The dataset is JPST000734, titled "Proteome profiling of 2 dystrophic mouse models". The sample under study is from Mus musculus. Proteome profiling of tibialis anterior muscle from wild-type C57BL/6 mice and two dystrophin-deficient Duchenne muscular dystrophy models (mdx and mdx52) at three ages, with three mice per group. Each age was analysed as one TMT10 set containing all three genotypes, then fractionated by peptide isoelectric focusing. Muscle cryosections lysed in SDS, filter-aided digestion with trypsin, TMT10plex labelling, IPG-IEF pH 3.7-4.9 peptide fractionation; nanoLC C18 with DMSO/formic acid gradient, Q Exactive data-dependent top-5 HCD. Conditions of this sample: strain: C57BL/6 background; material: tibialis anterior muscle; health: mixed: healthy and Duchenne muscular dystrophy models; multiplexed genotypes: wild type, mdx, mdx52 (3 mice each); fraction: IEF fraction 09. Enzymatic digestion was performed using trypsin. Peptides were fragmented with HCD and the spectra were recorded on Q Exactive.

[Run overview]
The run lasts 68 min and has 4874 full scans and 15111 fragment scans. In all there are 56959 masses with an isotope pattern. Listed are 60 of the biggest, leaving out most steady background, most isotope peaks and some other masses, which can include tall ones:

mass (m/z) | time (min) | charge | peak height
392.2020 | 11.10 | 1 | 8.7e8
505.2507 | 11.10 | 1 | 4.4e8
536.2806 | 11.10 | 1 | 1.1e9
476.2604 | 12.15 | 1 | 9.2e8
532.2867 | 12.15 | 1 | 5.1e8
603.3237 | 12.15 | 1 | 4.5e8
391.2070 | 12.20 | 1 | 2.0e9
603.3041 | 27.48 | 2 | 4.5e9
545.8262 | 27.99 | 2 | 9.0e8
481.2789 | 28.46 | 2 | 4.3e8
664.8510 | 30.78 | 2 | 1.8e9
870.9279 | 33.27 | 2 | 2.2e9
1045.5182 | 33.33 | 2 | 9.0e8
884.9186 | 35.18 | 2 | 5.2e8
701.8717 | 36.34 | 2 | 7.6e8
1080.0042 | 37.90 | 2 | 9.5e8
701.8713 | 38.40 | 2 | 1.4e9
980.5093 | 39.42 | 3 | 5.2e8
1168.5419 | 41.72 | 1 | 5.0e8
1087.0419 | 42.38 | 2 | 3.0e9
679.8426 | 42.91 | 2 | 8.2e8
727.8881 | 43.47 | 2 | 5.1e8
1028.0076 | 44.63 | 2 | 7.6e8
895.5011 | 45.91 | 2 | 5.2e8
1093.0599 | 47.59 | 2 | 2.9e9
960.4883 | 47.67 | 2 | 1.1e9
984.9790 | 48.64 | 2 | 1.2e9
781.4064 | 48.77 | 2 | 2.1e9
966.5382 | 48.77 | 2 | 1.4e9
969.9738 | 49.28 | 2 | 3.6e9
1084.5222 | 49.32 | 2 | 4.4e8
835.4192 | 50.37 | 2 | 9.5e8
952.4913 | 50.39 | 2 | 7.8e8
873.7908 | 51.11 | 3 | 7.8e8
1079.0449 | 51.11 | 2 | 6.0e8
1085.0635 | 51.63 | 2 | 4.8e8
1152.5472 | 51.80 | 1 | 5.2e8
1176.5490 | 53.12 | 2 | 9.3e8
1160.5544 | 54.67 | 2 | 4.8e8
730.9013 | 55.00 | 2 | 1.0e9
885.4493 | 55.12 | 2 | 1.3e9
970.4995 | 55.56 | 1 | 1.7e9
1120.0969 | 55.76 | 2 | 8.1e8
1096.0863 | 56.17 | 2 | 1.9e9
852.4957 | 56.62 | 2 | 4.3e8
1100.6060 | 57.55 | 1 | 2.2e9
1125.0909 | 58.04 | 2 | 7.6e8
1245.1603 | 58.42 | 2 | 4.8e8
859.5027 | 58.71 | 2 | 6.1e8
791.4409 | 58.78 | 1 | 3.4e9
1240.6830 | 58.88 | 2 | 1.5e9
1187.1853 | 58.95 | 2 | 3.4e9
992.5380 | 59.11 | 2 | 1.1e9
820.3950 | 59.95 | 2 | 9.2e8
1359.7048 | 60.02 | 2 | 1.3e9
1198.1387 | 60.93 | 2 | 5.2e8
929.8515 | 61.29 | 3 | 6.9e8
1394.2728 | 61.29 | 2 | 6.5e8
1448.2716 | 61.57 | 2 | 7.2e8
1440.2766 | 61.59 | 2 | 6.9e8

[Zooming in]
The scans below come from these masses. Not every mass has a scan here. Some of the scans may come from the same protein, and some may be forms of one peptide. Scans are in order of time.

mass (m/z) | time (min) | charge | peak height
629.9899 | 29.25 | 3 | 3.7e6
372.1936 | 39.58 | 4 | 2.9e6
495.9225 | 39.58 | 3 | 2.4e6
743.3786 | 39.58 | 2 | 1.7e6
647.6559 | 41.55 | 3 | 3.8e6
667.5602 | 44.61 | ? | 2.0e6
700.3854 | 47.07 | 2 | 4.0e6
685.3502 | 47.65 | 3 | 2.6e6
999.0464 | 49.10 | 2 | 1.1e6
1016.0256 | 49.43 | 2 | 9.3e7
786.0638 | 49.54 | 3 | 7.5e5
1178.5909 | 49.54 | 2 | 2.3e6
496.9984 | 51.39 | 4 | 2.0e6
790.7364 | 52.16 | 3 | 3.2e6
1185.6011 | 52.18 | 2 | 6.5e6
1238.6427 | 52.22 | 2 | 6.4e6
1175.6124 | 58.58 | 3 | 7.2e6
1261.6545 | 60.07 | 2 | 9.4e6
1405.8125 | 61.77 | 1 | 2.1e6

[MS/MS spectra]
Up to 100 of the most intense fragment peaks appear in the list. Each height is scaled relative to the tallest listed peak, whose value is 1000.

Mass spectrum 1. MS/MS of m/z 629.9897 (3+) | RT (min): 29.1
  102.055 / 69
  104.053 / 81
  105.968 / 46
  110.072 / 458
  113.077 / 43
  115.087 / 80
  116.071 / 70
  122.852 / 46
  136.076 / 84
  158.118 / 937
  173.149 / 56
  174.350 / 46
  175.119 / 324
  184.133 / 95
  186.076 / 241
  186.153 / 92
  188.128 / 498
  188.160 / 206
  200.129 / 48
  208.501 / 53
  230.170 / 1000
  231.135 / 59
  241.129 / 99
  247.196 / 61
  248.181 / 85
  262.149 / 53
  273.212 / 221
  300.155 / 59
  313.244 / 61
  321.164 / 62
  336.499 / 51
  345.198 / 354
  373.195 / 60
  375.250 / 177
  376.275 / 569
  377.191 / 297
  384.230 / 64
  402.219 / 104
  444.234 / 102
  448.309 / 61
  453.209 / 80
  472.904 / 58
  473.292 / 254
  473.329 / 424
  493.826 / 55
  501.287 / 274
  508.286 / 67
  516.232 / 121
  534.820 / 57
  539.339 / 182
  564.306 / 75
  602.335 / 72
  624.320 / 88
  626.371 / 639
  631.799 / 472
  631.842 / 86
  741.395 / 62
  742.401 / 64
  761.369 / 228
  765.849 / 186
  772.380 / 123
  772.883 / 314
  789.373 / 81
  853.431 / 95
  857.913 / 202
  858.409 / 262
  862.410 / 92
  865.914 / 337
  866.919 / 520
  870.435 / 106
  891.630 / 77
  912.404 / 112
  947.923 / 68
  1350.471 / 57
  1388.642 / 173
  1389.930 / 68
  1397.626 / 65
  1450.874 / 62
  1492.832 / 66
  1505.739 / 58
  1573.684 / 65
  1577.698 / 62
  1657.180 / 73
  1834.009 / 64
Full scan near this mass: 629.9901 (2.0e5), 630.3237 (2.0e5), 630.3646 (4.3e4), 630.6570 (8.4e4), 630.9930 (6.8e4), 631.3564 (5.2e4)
Proposed sequence: [+229.1629]-DGVEMTREDSYK[+229.1629]
Certainty: 99%
Labelled peaks: tag ion at 230.170, y(3) at 626.371, y(1) at 376.275, b(9) 2+ at 631.799, b(1) at 345.198, b(3) at 501.287, a(3) at 473.292, b(5) at 761.369, y(2) at 539.339, y(11) 2+ at 772.380, y(5) at 870.435, b(2) at 402.219, b(6) at 862.410, prec-NH3 3+ at 624.320, immonium Y at 136.076, immonium M at 104.053, y(7) 2+ at 564.306, immonium E at 102.055, y(4) at 741.395

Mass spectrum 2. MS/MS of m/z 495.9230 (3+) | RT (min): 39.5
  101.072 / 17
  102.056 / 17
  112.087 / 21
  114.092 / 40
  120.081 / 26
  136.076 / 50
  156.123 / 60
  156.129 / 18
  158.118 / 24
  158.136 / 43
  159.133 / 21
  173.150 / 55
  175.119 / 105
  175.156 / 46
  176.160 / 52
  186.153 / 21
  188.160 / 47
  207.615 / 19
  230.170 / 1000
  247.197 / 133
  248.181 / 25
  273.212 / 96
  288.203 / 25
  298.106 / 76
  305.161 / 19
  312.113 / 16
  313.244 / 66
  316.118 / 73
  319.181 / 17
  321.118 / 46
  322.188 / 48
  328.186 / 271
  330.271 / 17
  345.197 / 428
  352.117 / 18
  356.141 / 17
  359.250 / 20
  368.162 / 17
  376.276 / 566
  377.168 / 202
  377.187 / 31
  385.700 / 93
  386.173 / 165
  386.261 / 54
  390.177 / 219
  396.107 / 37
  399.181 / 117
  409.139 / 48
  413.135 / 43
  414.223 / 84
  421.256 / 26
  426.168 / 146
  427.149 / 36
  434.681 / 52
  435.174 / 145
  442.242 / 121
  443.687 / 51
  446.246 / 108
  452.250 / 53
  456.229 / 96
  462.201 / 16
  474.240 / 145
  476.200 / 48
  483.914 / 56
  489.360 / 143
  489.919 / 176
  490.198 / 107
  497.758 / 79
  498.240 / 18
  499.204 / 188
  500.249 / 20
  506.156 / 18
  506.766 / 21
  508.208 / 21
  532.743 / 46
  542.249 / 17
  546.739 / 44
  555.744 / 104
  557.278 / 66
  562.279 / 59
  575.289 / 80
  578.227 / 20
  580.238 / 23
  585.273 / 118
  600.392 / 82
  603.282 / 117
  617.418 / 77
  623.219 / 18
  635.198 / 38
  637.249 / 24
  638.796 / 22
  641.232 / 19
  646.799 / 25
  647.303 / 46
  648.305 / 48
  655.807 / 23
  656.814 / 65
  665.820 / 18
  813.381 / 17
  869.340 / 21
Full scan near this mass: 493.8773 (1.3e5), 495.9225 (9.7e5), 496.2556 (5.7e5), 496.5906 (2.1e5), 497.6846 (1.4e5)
Proposed sequence: [+229.1629]-DEEIDQLK[+229.1629], carrying a calcium ion in place of two protons (+37.947 Da) at an undetermined site
Certainty: 90%
Labelled peaks: tag ion at 230.170, y(1) at 376.276, b(1) at 345.197, prec-H2O 3+ at 489.919, b(2) at 474.240, y(2) at 489.360, y(5) 2+ at 442.242, b(3)-H2O at 585.273, b(3) at 603.282, a(2) at 446.246, b(2)-H2O at 456.229, y(4) 2+ at 385.700, y(3)-NH3 at 600.392, a(3) at 575.289, y(6)-H2O 2+ at 497.758, y(3) at 617.418, y(7)-H2O 2+ at 562.279, internal EID[+37.9469] at 396.107, y(4)-NH3 2+ at 377.187, y(6) 2+ at 506.766, b(5) at 869.340, internal ID[+37.9469]QL at 508.208, y(1)-NH3 at 359.250, immonium E at 102.056, immonium Q at 101.072

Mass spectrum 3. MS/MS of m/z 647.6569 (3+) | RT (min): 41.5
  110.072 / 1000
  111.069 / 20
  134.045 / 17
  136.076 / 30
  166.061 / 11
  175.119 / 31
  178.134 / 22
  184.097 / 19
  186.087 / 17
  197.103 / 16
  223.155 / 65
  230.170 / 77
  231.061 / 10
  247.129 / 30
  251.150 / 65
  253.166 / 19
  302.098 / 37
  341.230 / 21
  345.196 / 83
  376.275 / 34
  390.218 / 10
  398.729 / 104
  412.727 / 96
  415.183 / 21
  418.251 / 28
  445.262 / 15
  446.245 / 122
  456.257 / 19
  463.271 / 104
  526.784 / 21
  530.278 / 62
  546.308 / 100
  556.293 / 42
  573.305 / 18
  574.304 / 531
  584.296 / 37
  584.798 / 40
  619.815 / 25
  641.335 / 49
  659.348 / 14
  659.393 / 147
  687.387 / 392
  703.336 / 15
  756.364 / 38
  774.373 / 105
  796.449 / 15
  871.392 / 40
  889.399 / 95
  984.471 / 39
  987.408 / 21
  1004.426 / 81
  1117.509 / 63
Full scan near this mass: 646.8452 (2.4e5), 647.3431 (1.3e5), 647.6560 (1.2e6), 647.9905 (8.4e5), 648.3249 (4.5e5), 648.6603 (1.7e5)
Proposed sequence: [+229.1629]-DTQLHLDDALRGQDD
Certainty: 99%
Labelled peaks: immonium H at 110.072, b(3) at 574.304, b(4) at 687.387, a(4) at 659.393, b(2) at 446.245, y(7) at 774.373, a(3) at 546.308, b(5) 2+ at 412.727, y(8) at 889.399, b(1) at 345.196, y(9) at 1004.426, tag ion at 230.170, internal LH-CO at 223.155, internal LH at 251.150, y(10) at 1117.509, b(3)-H2O at 556.293, b(8) 2+ isotope at 584.798, y(8)-H2O at 871.392, y(7)-H2O at 756.364, b(8) 2+ at 584.296, internal DDA at 302.098, a(2) at 418.251, b(9) 2+ at 619.815, internal ALR at 341.230, internal LDDA at 415.183, b(7) 2+ at 526.784, y(9)-NH3 at 987.408, internal DALR at 456.257, y(1) at 134.045, internal GQ at 186.087, y(6) at 703.336, y(2)-H2O at 231.061

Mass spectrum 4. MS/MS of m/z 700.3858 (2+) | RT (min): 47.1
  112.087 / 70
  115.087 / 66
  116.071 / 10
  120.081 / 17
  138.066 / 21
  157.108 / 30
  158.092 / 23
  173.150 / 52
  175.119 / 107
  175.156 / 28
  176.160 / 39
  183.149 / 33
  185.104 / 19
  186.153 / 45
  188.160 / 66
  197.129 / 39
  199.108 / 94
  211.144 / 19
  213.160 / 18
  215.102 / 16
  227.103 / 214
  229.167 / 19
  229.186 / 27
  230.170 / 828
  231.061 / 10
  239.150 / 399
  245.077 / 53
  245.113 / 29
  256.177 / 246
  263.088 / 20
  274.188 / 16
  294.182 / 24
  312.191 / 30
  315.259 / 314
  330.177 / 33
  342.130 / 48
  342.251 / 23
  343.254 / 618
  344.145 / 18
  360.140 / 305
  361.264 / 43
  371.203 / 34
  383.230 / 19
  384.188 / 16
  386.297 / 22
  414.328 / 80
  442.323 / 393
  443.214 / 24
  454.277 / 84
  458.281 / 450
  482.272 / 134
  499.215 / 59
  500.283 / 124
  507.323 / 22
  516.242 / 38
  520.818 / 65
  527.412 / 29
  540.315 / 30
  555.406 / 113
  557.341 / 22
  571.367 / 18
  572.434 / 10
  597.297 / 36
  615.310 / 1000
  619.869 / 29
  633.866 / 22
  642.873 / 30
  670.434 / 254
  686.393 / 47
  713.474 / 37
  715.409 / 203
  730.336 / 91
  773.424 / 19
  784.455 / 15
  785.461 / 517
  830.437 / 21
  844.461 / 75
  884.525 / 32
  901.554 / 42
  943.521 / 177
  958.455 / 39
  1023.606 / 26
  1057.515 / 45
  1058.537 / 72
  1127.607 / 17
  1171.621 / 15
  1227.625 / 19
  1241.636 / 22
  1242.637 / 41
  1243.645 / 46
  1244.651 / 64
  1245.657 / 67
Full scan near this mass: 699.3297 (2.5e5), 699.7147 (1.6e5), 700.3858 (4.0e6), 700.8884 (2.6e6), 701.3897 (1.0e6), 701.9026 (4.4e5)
Proposed sequence: [+229.1629]-LVIDDVRPED
Certainty: 99%
Labelled peaks: y(5) at 615.310, tag ion at 230.170, b(1) at 343.254, b(5) at 785.461, b(2) at 442.323, a(1) at 315.259, y(3) at 360.140, b(4) at 670.434, internal VR at 256.177, internal PE at 227.103, internal VRPE at 482.272, b(3) at 555.406, internal PE-CO at 199.108, y(6) at 730.336, a(2) at 414.328, immonium R-NH3 at 112.087, b(7) 2+ at 520.818, y(4)-NH3 at 499.215, y(2)-H2O at 245.077, y(3)-H2O at 342.130, y(9) at 1057.515, y(8) at 958.455, y(4) at 516.242, y(5)-H2O at 597.297, internal DVR at 371.203, b(6) at 884.525, a(3) at 527.412, b(7)-NH3 at 1023.606, internal VIDD at 443.214, b(9) 2+ at 633.866, y(2) at 263.088, internal VI at 213.160, internal IDD at 344.145, internal DV at 215.102, internal DD at 231.061

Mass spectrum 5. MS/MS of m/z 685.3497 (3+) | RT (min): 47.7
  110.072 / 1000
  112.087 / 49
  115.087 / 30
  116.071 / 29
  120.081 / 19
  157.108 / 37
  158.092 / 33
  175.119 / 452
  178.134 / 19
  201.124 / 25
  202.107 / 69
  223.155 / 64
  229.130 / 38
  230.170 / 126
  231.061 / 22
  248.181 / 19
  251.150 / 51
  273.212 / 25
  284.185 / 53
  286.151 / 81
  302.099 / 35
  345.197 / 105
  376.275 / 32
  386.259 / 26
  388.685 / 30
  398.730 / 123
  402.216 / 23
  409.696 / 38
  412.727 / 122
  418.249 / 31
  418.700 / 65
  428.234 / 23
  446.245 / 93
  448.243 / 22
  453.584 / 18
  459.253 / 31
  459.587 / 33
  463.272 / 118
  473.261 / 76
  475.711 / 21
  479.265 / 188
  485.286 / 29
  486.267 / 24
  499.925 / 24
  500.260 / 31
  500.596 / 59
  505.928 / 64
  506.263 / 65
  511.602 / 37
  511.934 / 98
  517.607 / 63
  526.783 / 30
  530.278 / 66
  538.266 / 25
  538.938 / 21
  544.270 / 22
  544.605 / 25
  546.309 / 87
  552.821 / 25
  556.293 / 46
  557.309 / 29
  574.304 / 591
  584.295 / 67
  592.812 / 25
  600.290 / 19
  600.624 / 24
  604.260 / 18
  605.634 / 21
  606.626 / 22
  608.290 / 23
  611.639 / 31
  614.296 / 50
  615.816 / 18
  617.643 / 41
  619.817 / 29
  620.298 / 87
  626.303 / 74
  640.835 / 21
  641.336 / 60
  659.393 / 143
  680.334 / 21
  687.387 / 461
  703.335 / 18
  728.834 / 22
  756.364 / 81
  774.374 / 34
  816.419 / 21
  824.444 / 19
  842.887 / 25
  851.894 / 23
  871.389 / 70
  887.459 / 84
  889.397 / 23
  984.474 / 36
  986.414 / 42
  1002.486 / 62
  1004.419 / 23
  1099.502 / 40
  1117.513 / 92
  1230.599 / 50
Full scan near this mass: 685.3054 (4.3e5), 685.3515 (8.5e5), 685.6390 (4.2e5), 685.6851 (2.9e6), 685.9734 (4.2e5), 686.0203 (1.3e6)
Relative to scan 3, the neutral mass is about 113.08 Da heavier. Shared peaks include that scan's b(1), b(2), b(3), b(4), b(5) 2+, b(7) 2+, b(8) 2+ and b(9) 2+. Shifted by that mass: that scan's y(6) to 816.419 (y(7) here), y(7) to 887.459 (y(8) here), y(8) to 1002.486 (y(9) here), y(9) to 1117.513 (y(10) here), y(10) to 1230.599 (y(11) here).
Proposed sequence: [+229.1629]-DTQLHLDDALRGQDDL
Certainty: 99%
Labelled peaks: immonium H at 110.072, b(3) at 574.304, b(4) at 687.387, internal LHLD at 479.265, a(4) at 659.393, tag ion at 230.170, b(5) 2+ at 412.727, b(1) at 345.197, b(2) at 446.245, y(10) at 1117.513, a(3) at 546.309, y(8) at 887.459, b(8) 2+ at 584.295, internal LH-CO at 223.155, y(9) at 1002.486, internal LH at 251.150, y(11) at 1230.599, immonium R-NH3 at 112.087, b(3)-H2O at 556.293, y(10)-H2O at 1099.502, y(9)-H2O at 984.474, internal DDA at 302.099, a(2) at 418.249, b(7) 2+ at 526.783, b(9) 2+ at 619.817, b(2)-H2O at 428.234, internal DD at 231.061, y(7) at 816.419, b(5) at 824.444, y(6) at 703.335

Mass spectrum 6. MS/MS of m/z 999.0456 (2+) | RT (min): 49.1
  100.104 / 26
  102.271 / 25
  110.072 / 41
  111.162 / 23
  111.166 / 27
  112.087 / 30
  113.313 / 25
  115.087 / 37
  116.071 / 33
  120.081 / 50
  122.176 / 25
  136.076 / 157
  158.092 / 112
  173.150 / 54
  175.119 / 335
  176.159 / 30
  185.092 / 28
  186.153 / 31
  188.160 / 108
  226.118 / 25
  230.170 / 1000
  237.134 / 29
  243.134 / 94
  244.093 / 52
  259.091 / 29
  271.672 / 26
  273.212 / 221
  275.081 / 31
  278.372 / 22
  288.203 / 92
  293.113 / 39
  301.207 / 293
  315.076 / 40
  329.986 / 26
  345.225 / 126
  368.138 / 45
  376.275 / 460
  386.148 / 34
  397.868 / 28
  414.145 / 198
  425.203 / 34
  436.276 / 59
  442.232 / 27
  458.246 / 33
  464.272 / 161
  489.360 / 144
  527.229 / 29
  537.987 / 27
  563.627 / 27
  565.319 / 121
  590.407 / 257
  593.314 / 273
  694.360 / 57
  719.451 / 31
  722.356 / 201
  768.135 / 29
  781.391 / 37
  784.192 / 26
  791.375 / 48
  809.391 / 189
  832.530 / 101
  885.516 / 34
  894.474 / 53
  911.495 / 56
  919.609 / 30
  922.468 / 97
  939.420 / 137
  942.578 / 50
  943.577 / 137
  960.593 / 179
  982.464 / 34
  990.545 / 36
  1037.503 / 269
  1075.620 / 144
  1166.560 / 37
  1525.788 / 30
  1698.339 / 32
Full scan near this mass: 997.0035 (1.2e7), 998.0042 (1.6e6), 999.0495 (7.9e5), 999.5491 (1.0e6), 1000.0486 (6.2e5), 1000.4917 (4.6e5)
Proposed sequence: [+229.1629]-AYEESLDQLETLK[+229.1629]
Certainty: 99%
Labelled peaks: tag ion at 230.170, y(1) at 376.275, b(1) at 301.207, b(3) at 593.314, b(7) at 1037.503, y(3) at 590.407, a(1) at 273.212, b(4) at 722.356, b(5) at 809.391, y(6) at 960.593, b(2) at 464.272, immonium Y at 136.076, y(2) at 489.360, y(7) at 1075.620, a(3) at 565.319, y(5) at 832.530, b(6) at 922.468, internal LE at 243.134, a(2) at 436.276, a(4) at 694.360, a(6) at 894.474, internal DQ at 244.093, y(6)-H2O at 942.578, b(5)-H2O at 791.375, internal YE at 293.113, a(5) at 781.391, y(4) at 719.451, internal EE at 259.091

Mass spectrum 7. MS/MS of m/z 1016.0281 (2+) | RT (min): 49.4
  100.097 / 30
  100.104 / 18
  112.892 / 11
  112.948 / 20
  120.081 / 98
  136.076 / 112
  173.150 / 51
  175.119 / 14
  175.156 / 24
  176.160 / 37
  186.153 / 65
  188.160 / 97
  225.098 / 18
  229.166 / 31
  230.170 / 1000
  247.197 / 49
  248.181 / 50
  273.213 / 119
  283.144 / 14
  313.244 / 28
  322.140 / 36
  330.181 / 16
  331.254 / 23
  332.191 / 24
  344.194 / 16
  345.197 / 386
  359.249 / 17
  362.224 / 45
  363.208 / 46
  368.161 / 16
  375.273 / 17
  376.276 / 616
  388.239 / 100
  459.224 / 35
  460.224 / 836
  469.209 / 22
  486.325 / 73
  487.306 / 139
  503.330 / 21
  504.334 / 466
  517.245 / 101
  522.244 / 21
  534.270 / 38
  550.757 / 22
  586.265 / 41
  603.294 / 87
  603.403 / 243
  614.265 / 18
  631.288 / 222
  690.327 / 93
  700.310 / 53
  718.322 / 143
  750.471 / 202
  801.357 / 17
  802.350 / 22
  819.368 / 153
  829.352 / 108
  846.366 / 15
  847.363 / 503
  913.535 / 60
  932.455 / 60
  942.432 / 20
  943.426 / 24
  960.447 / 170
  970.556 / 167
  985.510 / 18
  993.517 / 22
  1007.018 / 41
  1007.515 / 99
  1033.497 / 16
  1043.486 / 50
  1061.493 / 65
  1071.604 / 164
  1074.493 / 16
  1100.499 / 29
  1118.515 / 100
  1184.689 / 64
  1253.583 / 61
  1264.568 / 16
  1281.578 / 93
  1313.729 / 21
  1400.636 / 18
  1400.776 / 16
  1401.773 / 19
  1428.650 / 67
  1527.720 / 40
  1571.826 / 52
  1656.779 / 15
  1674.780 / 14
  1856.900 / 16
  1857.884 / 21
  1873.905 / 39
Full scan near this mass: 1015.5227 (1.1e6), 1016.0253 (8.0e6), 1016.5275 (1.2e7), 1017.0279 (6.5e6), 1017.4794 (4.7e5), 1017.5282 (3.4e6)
Proposed sequence: [+229.1629]-DDGNSEITGYFVQK[+229.1629]
Certainty: 99%
Labelled peaks: tag ion at 230.170, b(2) at 460.224, y(1) at 376.276, b(6) at 847.363, y(2) at 504.334, b(1) at 345.197, y(3) at 603.403, b(4) at 631.288, y(4) at 750.471, b(7) at 960.447, y(6) at 970.556, y(7) at 1071.604, a(6) at 819.368, b(5) at 718.322, y(2)-NH3 at 487.306, immonium Y at 136.076, b(6)-H2O at 829.352, b(3) at 517.245, b(9) at 1118.515, prec-NH3 2+ at 1007.515, immonium F at 120.081, a(5) at 690.327, b(10) at 1281.578, a(4) at 603.294, y(2)-H2O at 486.325, b(11) at 1428.650, b(8) at 1061.493, y(8) at 1184.689, a(10) at 1253.583, a(7) at 932.455, y(5) at 913.535, b(5)-H2O at 700.310, y(12) at 1571.826, b(8)-H2O at 1043.486, prec-H2O 2+ at 1007.018, b(12) at 1527.720, internal TGY at 322.140, b(9)-H2O at 1100.499, b(7)-NH3 at 943.426, internal TGYF at 469.209, y(9) at 1313.729, b(7)-H2O at 942.432, b(4)-NH3 at 614.265, y(1)-NH3 at 359.249, a(8) at 1033.497, internal GYF at 368.161

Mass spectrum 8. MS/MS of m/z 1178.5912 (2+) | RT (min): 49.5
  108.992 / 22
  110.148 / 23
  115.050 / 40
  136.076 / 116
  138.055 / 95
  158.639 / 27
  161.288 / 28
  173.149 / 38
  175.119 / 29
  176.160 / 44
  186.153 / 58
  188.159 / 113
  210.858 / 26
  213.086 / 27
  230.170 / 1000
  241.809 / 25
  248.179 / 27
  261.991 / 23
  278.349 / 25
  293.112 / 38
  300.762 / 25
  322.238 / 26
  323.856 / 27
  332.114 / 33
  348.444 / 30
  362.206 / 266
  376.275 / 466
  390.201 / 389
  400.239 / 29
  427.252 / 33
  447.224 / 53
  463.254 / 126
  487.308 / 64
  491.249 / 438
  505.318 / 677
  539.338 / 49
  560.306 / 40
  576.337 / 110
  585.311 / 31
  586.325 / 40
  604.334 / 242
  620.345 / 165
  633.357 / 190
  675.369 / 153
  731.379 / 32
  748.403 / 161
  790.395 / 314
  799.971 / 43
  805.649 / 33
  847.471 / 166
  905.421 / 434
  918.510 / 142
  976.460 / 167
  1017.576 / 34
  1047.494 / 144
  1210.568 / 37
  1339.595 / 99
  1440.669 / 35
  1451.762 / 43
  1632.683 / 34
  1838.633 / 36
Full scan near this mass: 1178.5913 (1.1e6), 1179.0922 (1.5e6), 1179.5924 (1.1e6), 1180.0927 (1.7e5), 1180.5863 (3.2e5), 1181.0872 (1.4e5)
Proposed sequence: [+229.1629]-C[+57.0215]TLADDAAYEVAVQDEK[+229.1629]
Certainty: 99%
Labelled peaks: tag ion at 230.170, y(2) at 505.318, y(1) at 376.275, b(2) at 491.249, b(6) at 905.421, b(1) at 390.201, b(5) at 790.395, a(1) at 362.206, b(3) at 604.334, b(7) at 976.460, y(5) at 847.471, y(3) at 620.345, y(4) at 748.403, b(4) at 675.369, b(8) at 1047.494, y(6) at 918.510, a(2) at 463.254, immonium Y at 136.076, a(3) at 576.337, b(10) at 1339.595, y(2)-H2O at 487.308, y(11) at 1451.762, b(3)-H2O at 586.325, internal YE at 293.112, b(9) at 1210.568, y(7) at 1017.576, y(4)-NH3 at 731.379

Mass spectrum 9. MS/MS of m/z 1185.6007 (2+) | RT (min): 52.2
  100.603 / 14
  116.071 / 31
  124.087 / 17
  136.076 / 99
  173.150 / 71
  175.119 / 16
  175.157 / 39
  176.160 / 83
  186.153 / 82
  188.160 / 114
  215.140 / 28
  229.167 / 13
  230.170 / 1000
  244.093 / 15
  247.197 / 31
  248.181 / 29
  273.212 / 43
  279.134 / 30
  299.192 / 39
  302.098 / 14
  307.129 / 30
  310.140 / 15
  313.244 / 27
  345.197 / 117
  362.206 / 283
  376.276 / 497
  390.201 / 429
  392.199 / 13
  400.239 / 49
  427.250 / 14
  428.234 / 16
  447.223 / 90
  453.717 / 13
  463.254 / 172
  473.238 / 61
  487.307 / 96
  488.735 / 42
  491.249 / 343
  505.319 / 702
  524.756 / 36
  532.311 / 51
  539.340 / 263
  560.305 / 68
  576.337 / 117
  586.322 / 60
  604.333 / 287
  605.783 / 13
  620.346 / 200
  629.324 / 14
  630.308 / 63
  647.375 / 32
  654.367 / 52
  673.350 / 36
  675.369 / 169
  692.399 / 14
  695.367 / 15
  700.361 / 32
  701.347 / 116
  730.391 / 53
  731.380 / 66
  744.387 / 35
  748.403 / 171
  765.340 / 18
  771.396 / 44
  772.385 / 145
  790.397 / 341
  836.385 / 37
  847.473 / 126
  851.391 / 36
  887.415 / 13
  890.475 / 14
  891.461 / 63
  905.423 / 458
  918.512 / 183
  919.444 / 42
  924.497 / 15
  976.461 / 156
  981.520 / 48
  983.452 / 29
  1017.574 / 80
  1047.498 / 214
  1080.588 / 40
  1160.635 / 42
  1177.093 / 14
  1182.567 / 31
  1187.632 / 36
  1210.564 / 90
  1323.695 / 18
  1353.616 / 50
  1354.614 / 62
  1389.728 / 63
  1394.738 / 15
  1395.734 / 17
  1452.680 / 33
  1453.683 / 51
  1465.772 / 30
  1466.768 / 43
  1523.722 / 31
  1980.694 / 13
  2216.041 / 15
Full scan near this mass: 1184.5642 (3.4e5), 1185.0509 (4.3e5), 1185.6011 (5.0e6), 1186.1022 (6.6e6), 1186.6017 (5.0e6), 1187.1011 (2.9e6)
Relative to scan 8, the neutral mass is about 14.02 Da heavier. Recurring here: scan 8's b(9), y(1), y(2), y(3), y(4), y(5), y(6) and y(7). Moved by the same mass: that scan's b(10) to 1353.616, y(11) to 1465.772.
Proposed sequence: [+229.1629]-C[+57.0215]TLADDAAYE[+14.0157]VAVQDEK[+229.1629]
Certainty: 90%
Labelled peaks: tag ion at 230.170, y(2) at 505.319, y(1) at 376.276, b(6) at 905.423, b(1) at 390.201, b(2) at 491.249, b(5) at 790.397, b(3) at 604.333, a(1) at 362.206, b(8) at 1047.498, y(3) at 620.346, y(6) at 918.512, a(2) at 463.254, y(4) at 748.403, b(4) at 675.369, b(7) at 976.461, b(5)-H2O at 772.385, y(5) at 847.473, a(3) at 576.337, immonium Y at 136.076, y(2)-H2O at 487.307, b(9) at 1210.564, y(7) at 1017.574, y(4)-NH3 at 731.380, b(10) isotope at 1354.614, b(2)-H2O at 473.238, b(3)-H2O at 586.322, y(4)-H2O at 730.391, b(11) isotope at 1453.683, b(10) at 1353.616, y(11) isotope at 1466.768, y(8) at 1160.635, b(11) at 1452.680, a(4) at 647.375, a(9) at 1182.567, b(12) at 1523.722, y(11) at 1465.772, internal YE[+14.0157]-CO at 279.134, internal YE[+14.0157] at 307.129, internal TL at 215.140, y(9) at 1323.695, y(10) isotope at 1395.734, y(10) at 1394.738, internal QD at 244.093, internal ADD at 302.098, prec-NH3 2+ at 1177.093, b(6)-H2O at 887.415

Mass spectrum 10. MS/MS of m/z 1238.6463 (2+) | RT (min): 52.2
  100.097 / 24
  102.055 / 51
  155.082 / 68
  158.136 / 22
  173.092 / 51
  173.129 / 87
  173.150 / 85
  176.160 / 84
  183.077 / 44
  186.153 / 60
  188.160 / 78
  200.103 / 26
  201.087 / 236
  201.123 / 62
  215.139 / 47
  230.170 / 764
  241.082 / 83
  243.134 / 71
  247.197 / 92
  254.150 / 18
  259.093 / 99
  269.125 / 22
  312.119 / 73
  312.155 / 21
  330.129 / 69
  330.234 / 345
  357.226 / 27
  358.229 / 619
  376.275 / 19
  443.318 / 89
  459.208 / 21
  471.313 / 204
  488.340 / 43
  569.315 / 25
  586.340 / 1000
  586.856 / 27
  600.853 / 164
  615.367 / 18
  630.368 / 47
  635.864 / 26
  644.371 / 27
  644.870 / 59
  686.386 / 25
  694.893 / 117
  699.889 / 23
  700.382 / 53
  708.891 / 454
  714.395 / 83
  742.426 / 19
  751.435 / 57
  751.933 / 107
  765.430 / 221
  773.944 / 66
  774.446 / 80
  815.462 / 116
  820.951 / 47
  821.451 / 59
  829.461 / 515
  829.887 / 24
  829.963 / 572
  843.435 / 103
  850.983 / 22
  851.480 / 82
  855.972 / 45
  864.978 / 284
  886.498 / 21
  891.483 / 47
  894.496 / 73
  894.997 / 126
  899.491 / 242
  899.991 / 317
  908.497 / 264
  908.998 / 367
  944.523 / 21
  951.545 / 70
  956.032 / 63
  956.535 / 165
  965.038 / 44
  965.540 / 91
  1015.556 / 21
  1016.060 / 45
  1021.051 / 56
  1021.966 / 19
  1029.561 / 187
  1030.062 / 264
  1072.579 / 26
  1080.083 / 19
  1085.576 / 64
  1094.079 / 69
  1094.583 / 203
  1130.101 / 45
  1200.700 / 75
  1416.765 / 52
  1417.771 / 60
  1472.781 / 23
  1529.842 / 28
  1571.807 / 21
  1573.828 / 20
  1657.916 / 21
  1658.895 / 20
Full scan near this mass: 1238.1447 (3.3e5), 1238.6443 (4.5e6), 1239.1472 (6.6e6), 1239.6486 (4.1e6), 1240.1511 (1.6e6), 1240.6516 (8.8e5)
Proposed sequence: [+229.1629]-QIDQEK[+229.1629]SELQASLEEAEA
Certainty: 99%
Labelled peaks: b(3) at 586.340, tag ion at 230.170, b(1) at 358.229, b(10) 2+ isotope at 829.963, b(10) 2+ at 829.461, b(12) 2+ isotope at 908.998, a(1) at 330.234, b(12)-NH3 2+ at 899.991, b(11) 2+ at 864.978, b(12) 2+ at 908.497, b(14) 2+ isotope at 1030.062, b(12)-H2O 2+ at 899.491, y(2)-H2O at 201.087, b(9) 2+ at 765.430, b(2) at 471.313, b(14) 2+ at 1029.561, b(5) at 843.435, internal EE at 259.093, b(13) 2+ isotope at 965.540, a(2) at 443.318, internal SL-CO at 173.129, b(4) at 714.395, internal EE-H2O at 241.082, b(6) at 1200.700, internal EEA-H2O at 312.119, internal EL at 243.134, b(15) 2+ at 1094.079, internal EEA at 330.129, b(15)-NH3 2+ at 1085.576, b(13)-H2O 2+ at 956.032, internal SL at 201.123, b(8) isotope at 1417.771, b(10)-NH3 2+ isotope at 821.451, b(14)-NH3 2+ at 1021.051, b(8) at 1416.765, immonium E at 102.055, b(10)-NH3 2+ at 820.951, internal EL-CO at 215.139, b(11)-H2O 2+ at 855.972, b(13) 2+ at 965.038, internal QA at 200.103, b(3)-NH3 at 569.315, internal SLEE at 459.208, b(10) at 1657.916, internal QEK[+229.1629] at 615.367

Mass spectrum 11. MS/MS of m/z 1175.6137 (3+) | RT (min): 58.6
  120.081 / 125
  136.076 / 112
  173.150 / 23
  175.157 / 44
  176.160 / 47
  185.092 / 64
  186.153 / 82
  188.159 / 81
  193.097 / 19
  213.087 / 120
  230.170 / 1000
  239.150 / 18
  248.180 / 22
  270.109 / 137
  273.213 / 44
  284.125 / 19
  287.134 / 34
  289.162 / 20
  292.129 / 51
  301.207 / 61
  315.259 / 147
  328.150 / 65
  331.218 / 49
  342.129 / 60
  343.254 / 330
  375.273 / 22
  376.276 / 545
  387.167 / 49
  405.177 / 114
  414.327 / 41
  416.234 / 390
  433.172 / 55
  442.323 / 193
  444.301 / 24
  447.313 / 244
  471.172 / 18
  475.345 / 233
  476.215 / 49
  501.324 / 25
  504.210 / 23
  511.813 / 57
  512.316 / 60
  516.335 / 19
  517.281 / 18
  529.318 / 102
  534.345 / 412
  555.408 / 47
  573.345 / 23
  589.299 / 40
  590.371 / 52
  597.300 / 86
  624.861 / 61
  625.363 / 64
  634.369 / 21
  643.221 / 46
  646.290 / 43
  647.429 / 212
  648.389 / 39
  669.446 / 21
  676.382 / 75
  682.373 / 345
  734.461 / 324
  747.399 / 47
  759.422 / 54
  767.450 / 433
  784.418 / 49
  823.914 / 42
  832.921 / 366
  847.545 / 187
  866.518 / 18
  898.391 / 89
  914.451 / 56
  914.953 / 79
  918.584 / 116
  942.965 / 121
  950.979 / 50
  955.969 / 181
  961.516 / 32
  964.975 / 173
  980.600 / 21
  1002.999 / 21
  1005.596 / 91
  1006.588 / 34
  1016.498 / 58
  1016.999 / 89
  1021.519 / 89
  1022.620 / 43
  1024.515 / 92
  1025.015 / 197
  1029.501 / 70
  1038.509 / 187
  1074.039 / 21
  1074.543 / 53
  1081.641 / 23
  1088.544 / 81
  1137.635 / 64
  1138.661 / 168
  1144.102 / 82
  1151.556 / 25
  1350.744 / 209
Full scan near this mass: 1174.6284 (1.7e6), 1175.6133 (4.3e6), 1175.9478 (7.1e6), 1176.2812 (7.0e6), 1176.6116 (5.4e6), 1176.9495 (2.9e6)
Proposed sequence: [+229.1629]-LVID[-18.0106]DVRPEDEGDYTFVPDGYALSLSAK[+229.1629]
Certainty: 45%
Other contenders: [+229.1629]-LVIDD[-18.0106]VRPEDEGDYTFVPDGYALSLSAK[+229.1629] (45%)
Same sequence; the site is what is uncertain.
Labelled peaks (first sequence): tag ion at 230.170, y(1) at 376.276, b(5) at 767.450, y(3) at 534.345, b(13) 2+ at 832.921, b(10) 2+ at 682.373, b(1) at 343.254, y(5) at 734.461, y(2) at 447.313, y(4) at 647.429, y(11) at 1350.744, b(2) at 442.323, y(6) at 847.545, b(16) 2+ at 1038.509, b(15)-H2O 2+ at 955.969, b(15) 2+ at 964.975, y(9) at 1138.661, a(1) at 315.259, internal PDG at 270.109, immonium F at 120.081, internal PD at 213.087, y(7) at 918.584, immonium Y at 136.076, b(7)-NH3 at 1005.596, b(14) 2+ isotope at 914.953, b(16)-H2O 2+ at 1029.501, internal PD-CO at 185.092, b(9) 2+ isotope at 625.363, b(9) 2+ at 624.861, internal PED at 342.129, b(7) 2+ isotope at 512.316, b(7) 2+ at 511.813, b(14) 2+ at 914.451, internal PDGY at 433.172, internal GYA at 292.129, b(3) at 555.408, internal PEDEGD at 643.221, b(7) at 1022.620, b(13)-H2O 2+ at 823.914, a(2) at 414.327, y(8) at 1081.641, internal PDGYA at 504.210, y(3)-H2O at 516.335, internal PEDE at 471.172, b(6) at 866.518

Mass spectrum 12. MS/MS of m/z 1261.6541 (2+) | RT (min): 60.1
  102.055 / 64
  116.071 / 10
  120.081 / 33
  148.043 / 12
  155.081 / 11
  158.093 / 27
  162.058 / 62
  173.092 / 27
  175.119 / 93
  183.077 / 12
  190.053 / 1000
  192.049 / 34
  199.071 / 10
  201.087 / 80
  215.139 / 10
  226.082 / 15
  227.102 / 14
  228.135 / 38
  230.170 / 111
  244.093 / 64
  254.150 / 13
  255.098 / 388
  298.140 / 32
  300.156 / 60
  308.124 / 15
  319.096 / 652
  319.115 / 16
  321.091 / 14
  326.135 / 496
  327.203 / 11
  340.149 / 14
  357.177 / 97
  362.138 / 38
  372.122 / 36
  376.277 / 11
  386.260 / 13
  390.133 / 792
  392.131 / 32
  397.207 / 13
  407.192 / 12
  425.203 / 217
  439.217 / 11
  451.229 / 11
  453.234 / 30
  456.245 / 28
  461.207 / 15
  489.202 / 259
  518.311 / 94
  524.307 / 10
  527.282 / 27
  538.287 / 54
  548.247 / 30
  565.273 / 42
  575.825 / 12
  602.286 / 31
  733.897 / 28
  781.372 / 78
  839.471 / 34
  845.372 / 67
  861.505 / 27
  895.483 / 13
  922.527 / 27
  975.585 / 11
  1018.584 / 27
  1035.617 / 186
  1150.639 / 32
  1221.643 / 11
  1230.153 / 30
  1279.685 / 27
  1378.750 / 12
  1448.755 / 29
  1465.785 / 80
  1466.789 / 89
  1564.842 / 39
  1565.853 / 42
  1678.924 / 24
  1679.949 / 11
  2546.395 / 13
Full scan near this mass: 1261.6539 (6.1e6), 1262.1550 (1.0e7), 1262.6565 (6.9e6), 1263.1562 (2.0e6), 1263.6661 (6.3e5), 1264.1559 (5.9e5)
Proposed sequence: [+42.0106]-M[+15.9949]EAVLNELVSVEDLK[+229.1629]NFER
Certainty: 99%
Labelled peaks: b(1) at 190.053, b(3) at 390.133, b(2) at 319.096, b(3)-CH4SO at 326.135, b(2)-CH4SO at 255.098, b(4) at 489.202, b(4)-CH4SO at 425.203, y(6) at 1035.617, tag ion at 230.170, internal LNE at 357.177, y(1) at 175.119, y(10) isotope at 1466.789, internal EA at 201.087, y(10) at 1465.785, b(7)-CH4SO at 781.372, b(7) at 845.372, internal NE at 244.093, immonium E at 102.055, a(1) at 162.058, internal EAV at 300.156, b(5)-CH4SO at 538.287, y(4) at 565.273, y(11) isotope at 1565.853, y(11) at 1564.842, internal LN at 228.135, a(3) at 362.138, b(3)-H2O at 372.122, y(12) 2+ at 839.471, immonium F at 120.081, y(7) at 1150.639, b(5) at 602.286, y(4)-NH3 at 548.247, y(10)-NH3 at 1448.755, internal VLNE at 456.245, y(1)-NH3 at 158.093, y(8) at 1279.685, y(5) at 922.527, internal EA-CO at 173.092, y(6)-NH3 at 1018.584, a(4) at 461.207, internal NE-H2O at 226.082, y(13)-NH3 2+ at 895.483, internal EA-H2O at 183.077, y(9) at 1378.750, y(3) at 451.229, internal VLN at 327.203

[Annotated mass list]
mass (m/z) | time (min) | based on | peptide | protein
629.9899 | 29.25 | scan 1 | [+229.1629]-DGVEMTREDSYK[+229.1629] | Mybpc2
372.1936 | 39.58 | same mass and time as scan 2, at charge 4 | [+229.1629]-DEEIDQLK[+229.1629] plus a calcium ion in place of two protons (+37.947 Da), site not determined | Myh4 (or a close relative)
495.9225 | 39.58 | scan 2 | [+229.1629]-DEEIDQLK[+229.1629], carrying a calcium ion in place of two protons (+37.947 Da) at an undetermined site | Myh4 (or a close relative)
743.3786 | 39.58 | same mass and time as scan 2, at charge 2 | [+229.1629]-DEEIDQLK[+229.1629] with a calcium ion in place of two protons (+37.947 Da) (unlocalised) | Myh4 (or a close relative)
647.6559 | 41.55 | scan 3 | [+229.1629]-DTQLHLDDALRGQDD | Myh4
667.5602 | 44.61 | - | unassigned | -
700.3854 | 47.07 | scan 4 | [+229.1629]-LVIDDVRPED | Mybpc2
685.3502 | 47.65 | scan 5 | [+229.1629]-DTQLHLDDALRGQDDL | Myh4
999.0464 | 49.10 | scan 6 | [+229.1629]-AYEESLDQLETLK[+229.1629] | Myh4 (or a close relative)
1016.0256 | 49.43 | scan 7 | [+229.1629]-DDGNSEITGYFVQK[+229.1629] | Mybpc2
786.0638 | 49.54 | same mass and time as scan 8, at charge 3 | [+229.1629]-C[+57.0215]TLADDAAYEVAVQDEK[+229.1629] | Mybpc2
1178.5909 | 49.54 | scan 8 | [+229.1629]-C[+57.0215]TLADDAAYEVAVQDEK[+229.1629] | Mybpc2
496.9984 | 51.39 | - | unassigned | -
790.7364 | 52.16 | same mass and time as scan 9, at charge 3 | [+229.1629]-C[+57.0215]TLADDAAYE[+14.0157]VAVQDEK[+229.1629] | Mybpc2
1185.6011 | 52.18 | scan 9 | [+229.1629]-C[+57.0215]TLADDAAYE[+14.0157]VAVQDEK[+229.1629] | Mybpc2
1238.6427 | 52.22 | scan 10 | [+229.1629]-QIDQEK[+229.1629]SELQASLEEAEA | Myh4
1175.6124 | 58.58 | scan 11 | [+229.1629]-LVID[-18.0106]DVRPEDEGDYTFVPDGYALSLSAK[+229.1629] (site uncertain) | Mybpc2
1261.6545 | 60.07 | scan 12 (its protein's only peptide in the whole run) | [+42.0106]-M[+15.9949]EAVLNELVSVEDLK[+229.1629]NFER | Fis1 (rests on one peptide)
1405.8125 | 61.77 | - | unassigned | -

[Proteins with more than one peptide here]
- Scans 1, 4, 7, 8, 9 and 11: 5 peptides of Myosin-binding protein C, fast-type (Mybpc2, Q5XKE0). These scans cover residues 313-329, 376-387, 490-517 and 953-966 of its 1136 residues.
- Scans 2, 3, 5, 6 and 10: 5 peptides of Myosin-4 (Myh4, Q5SX39). These scans cover residues 1491-1503, 1536-1553, 1584-1591 and 1656-1671 of its 1939 residues. 2 of the peptides could also come from a close relative.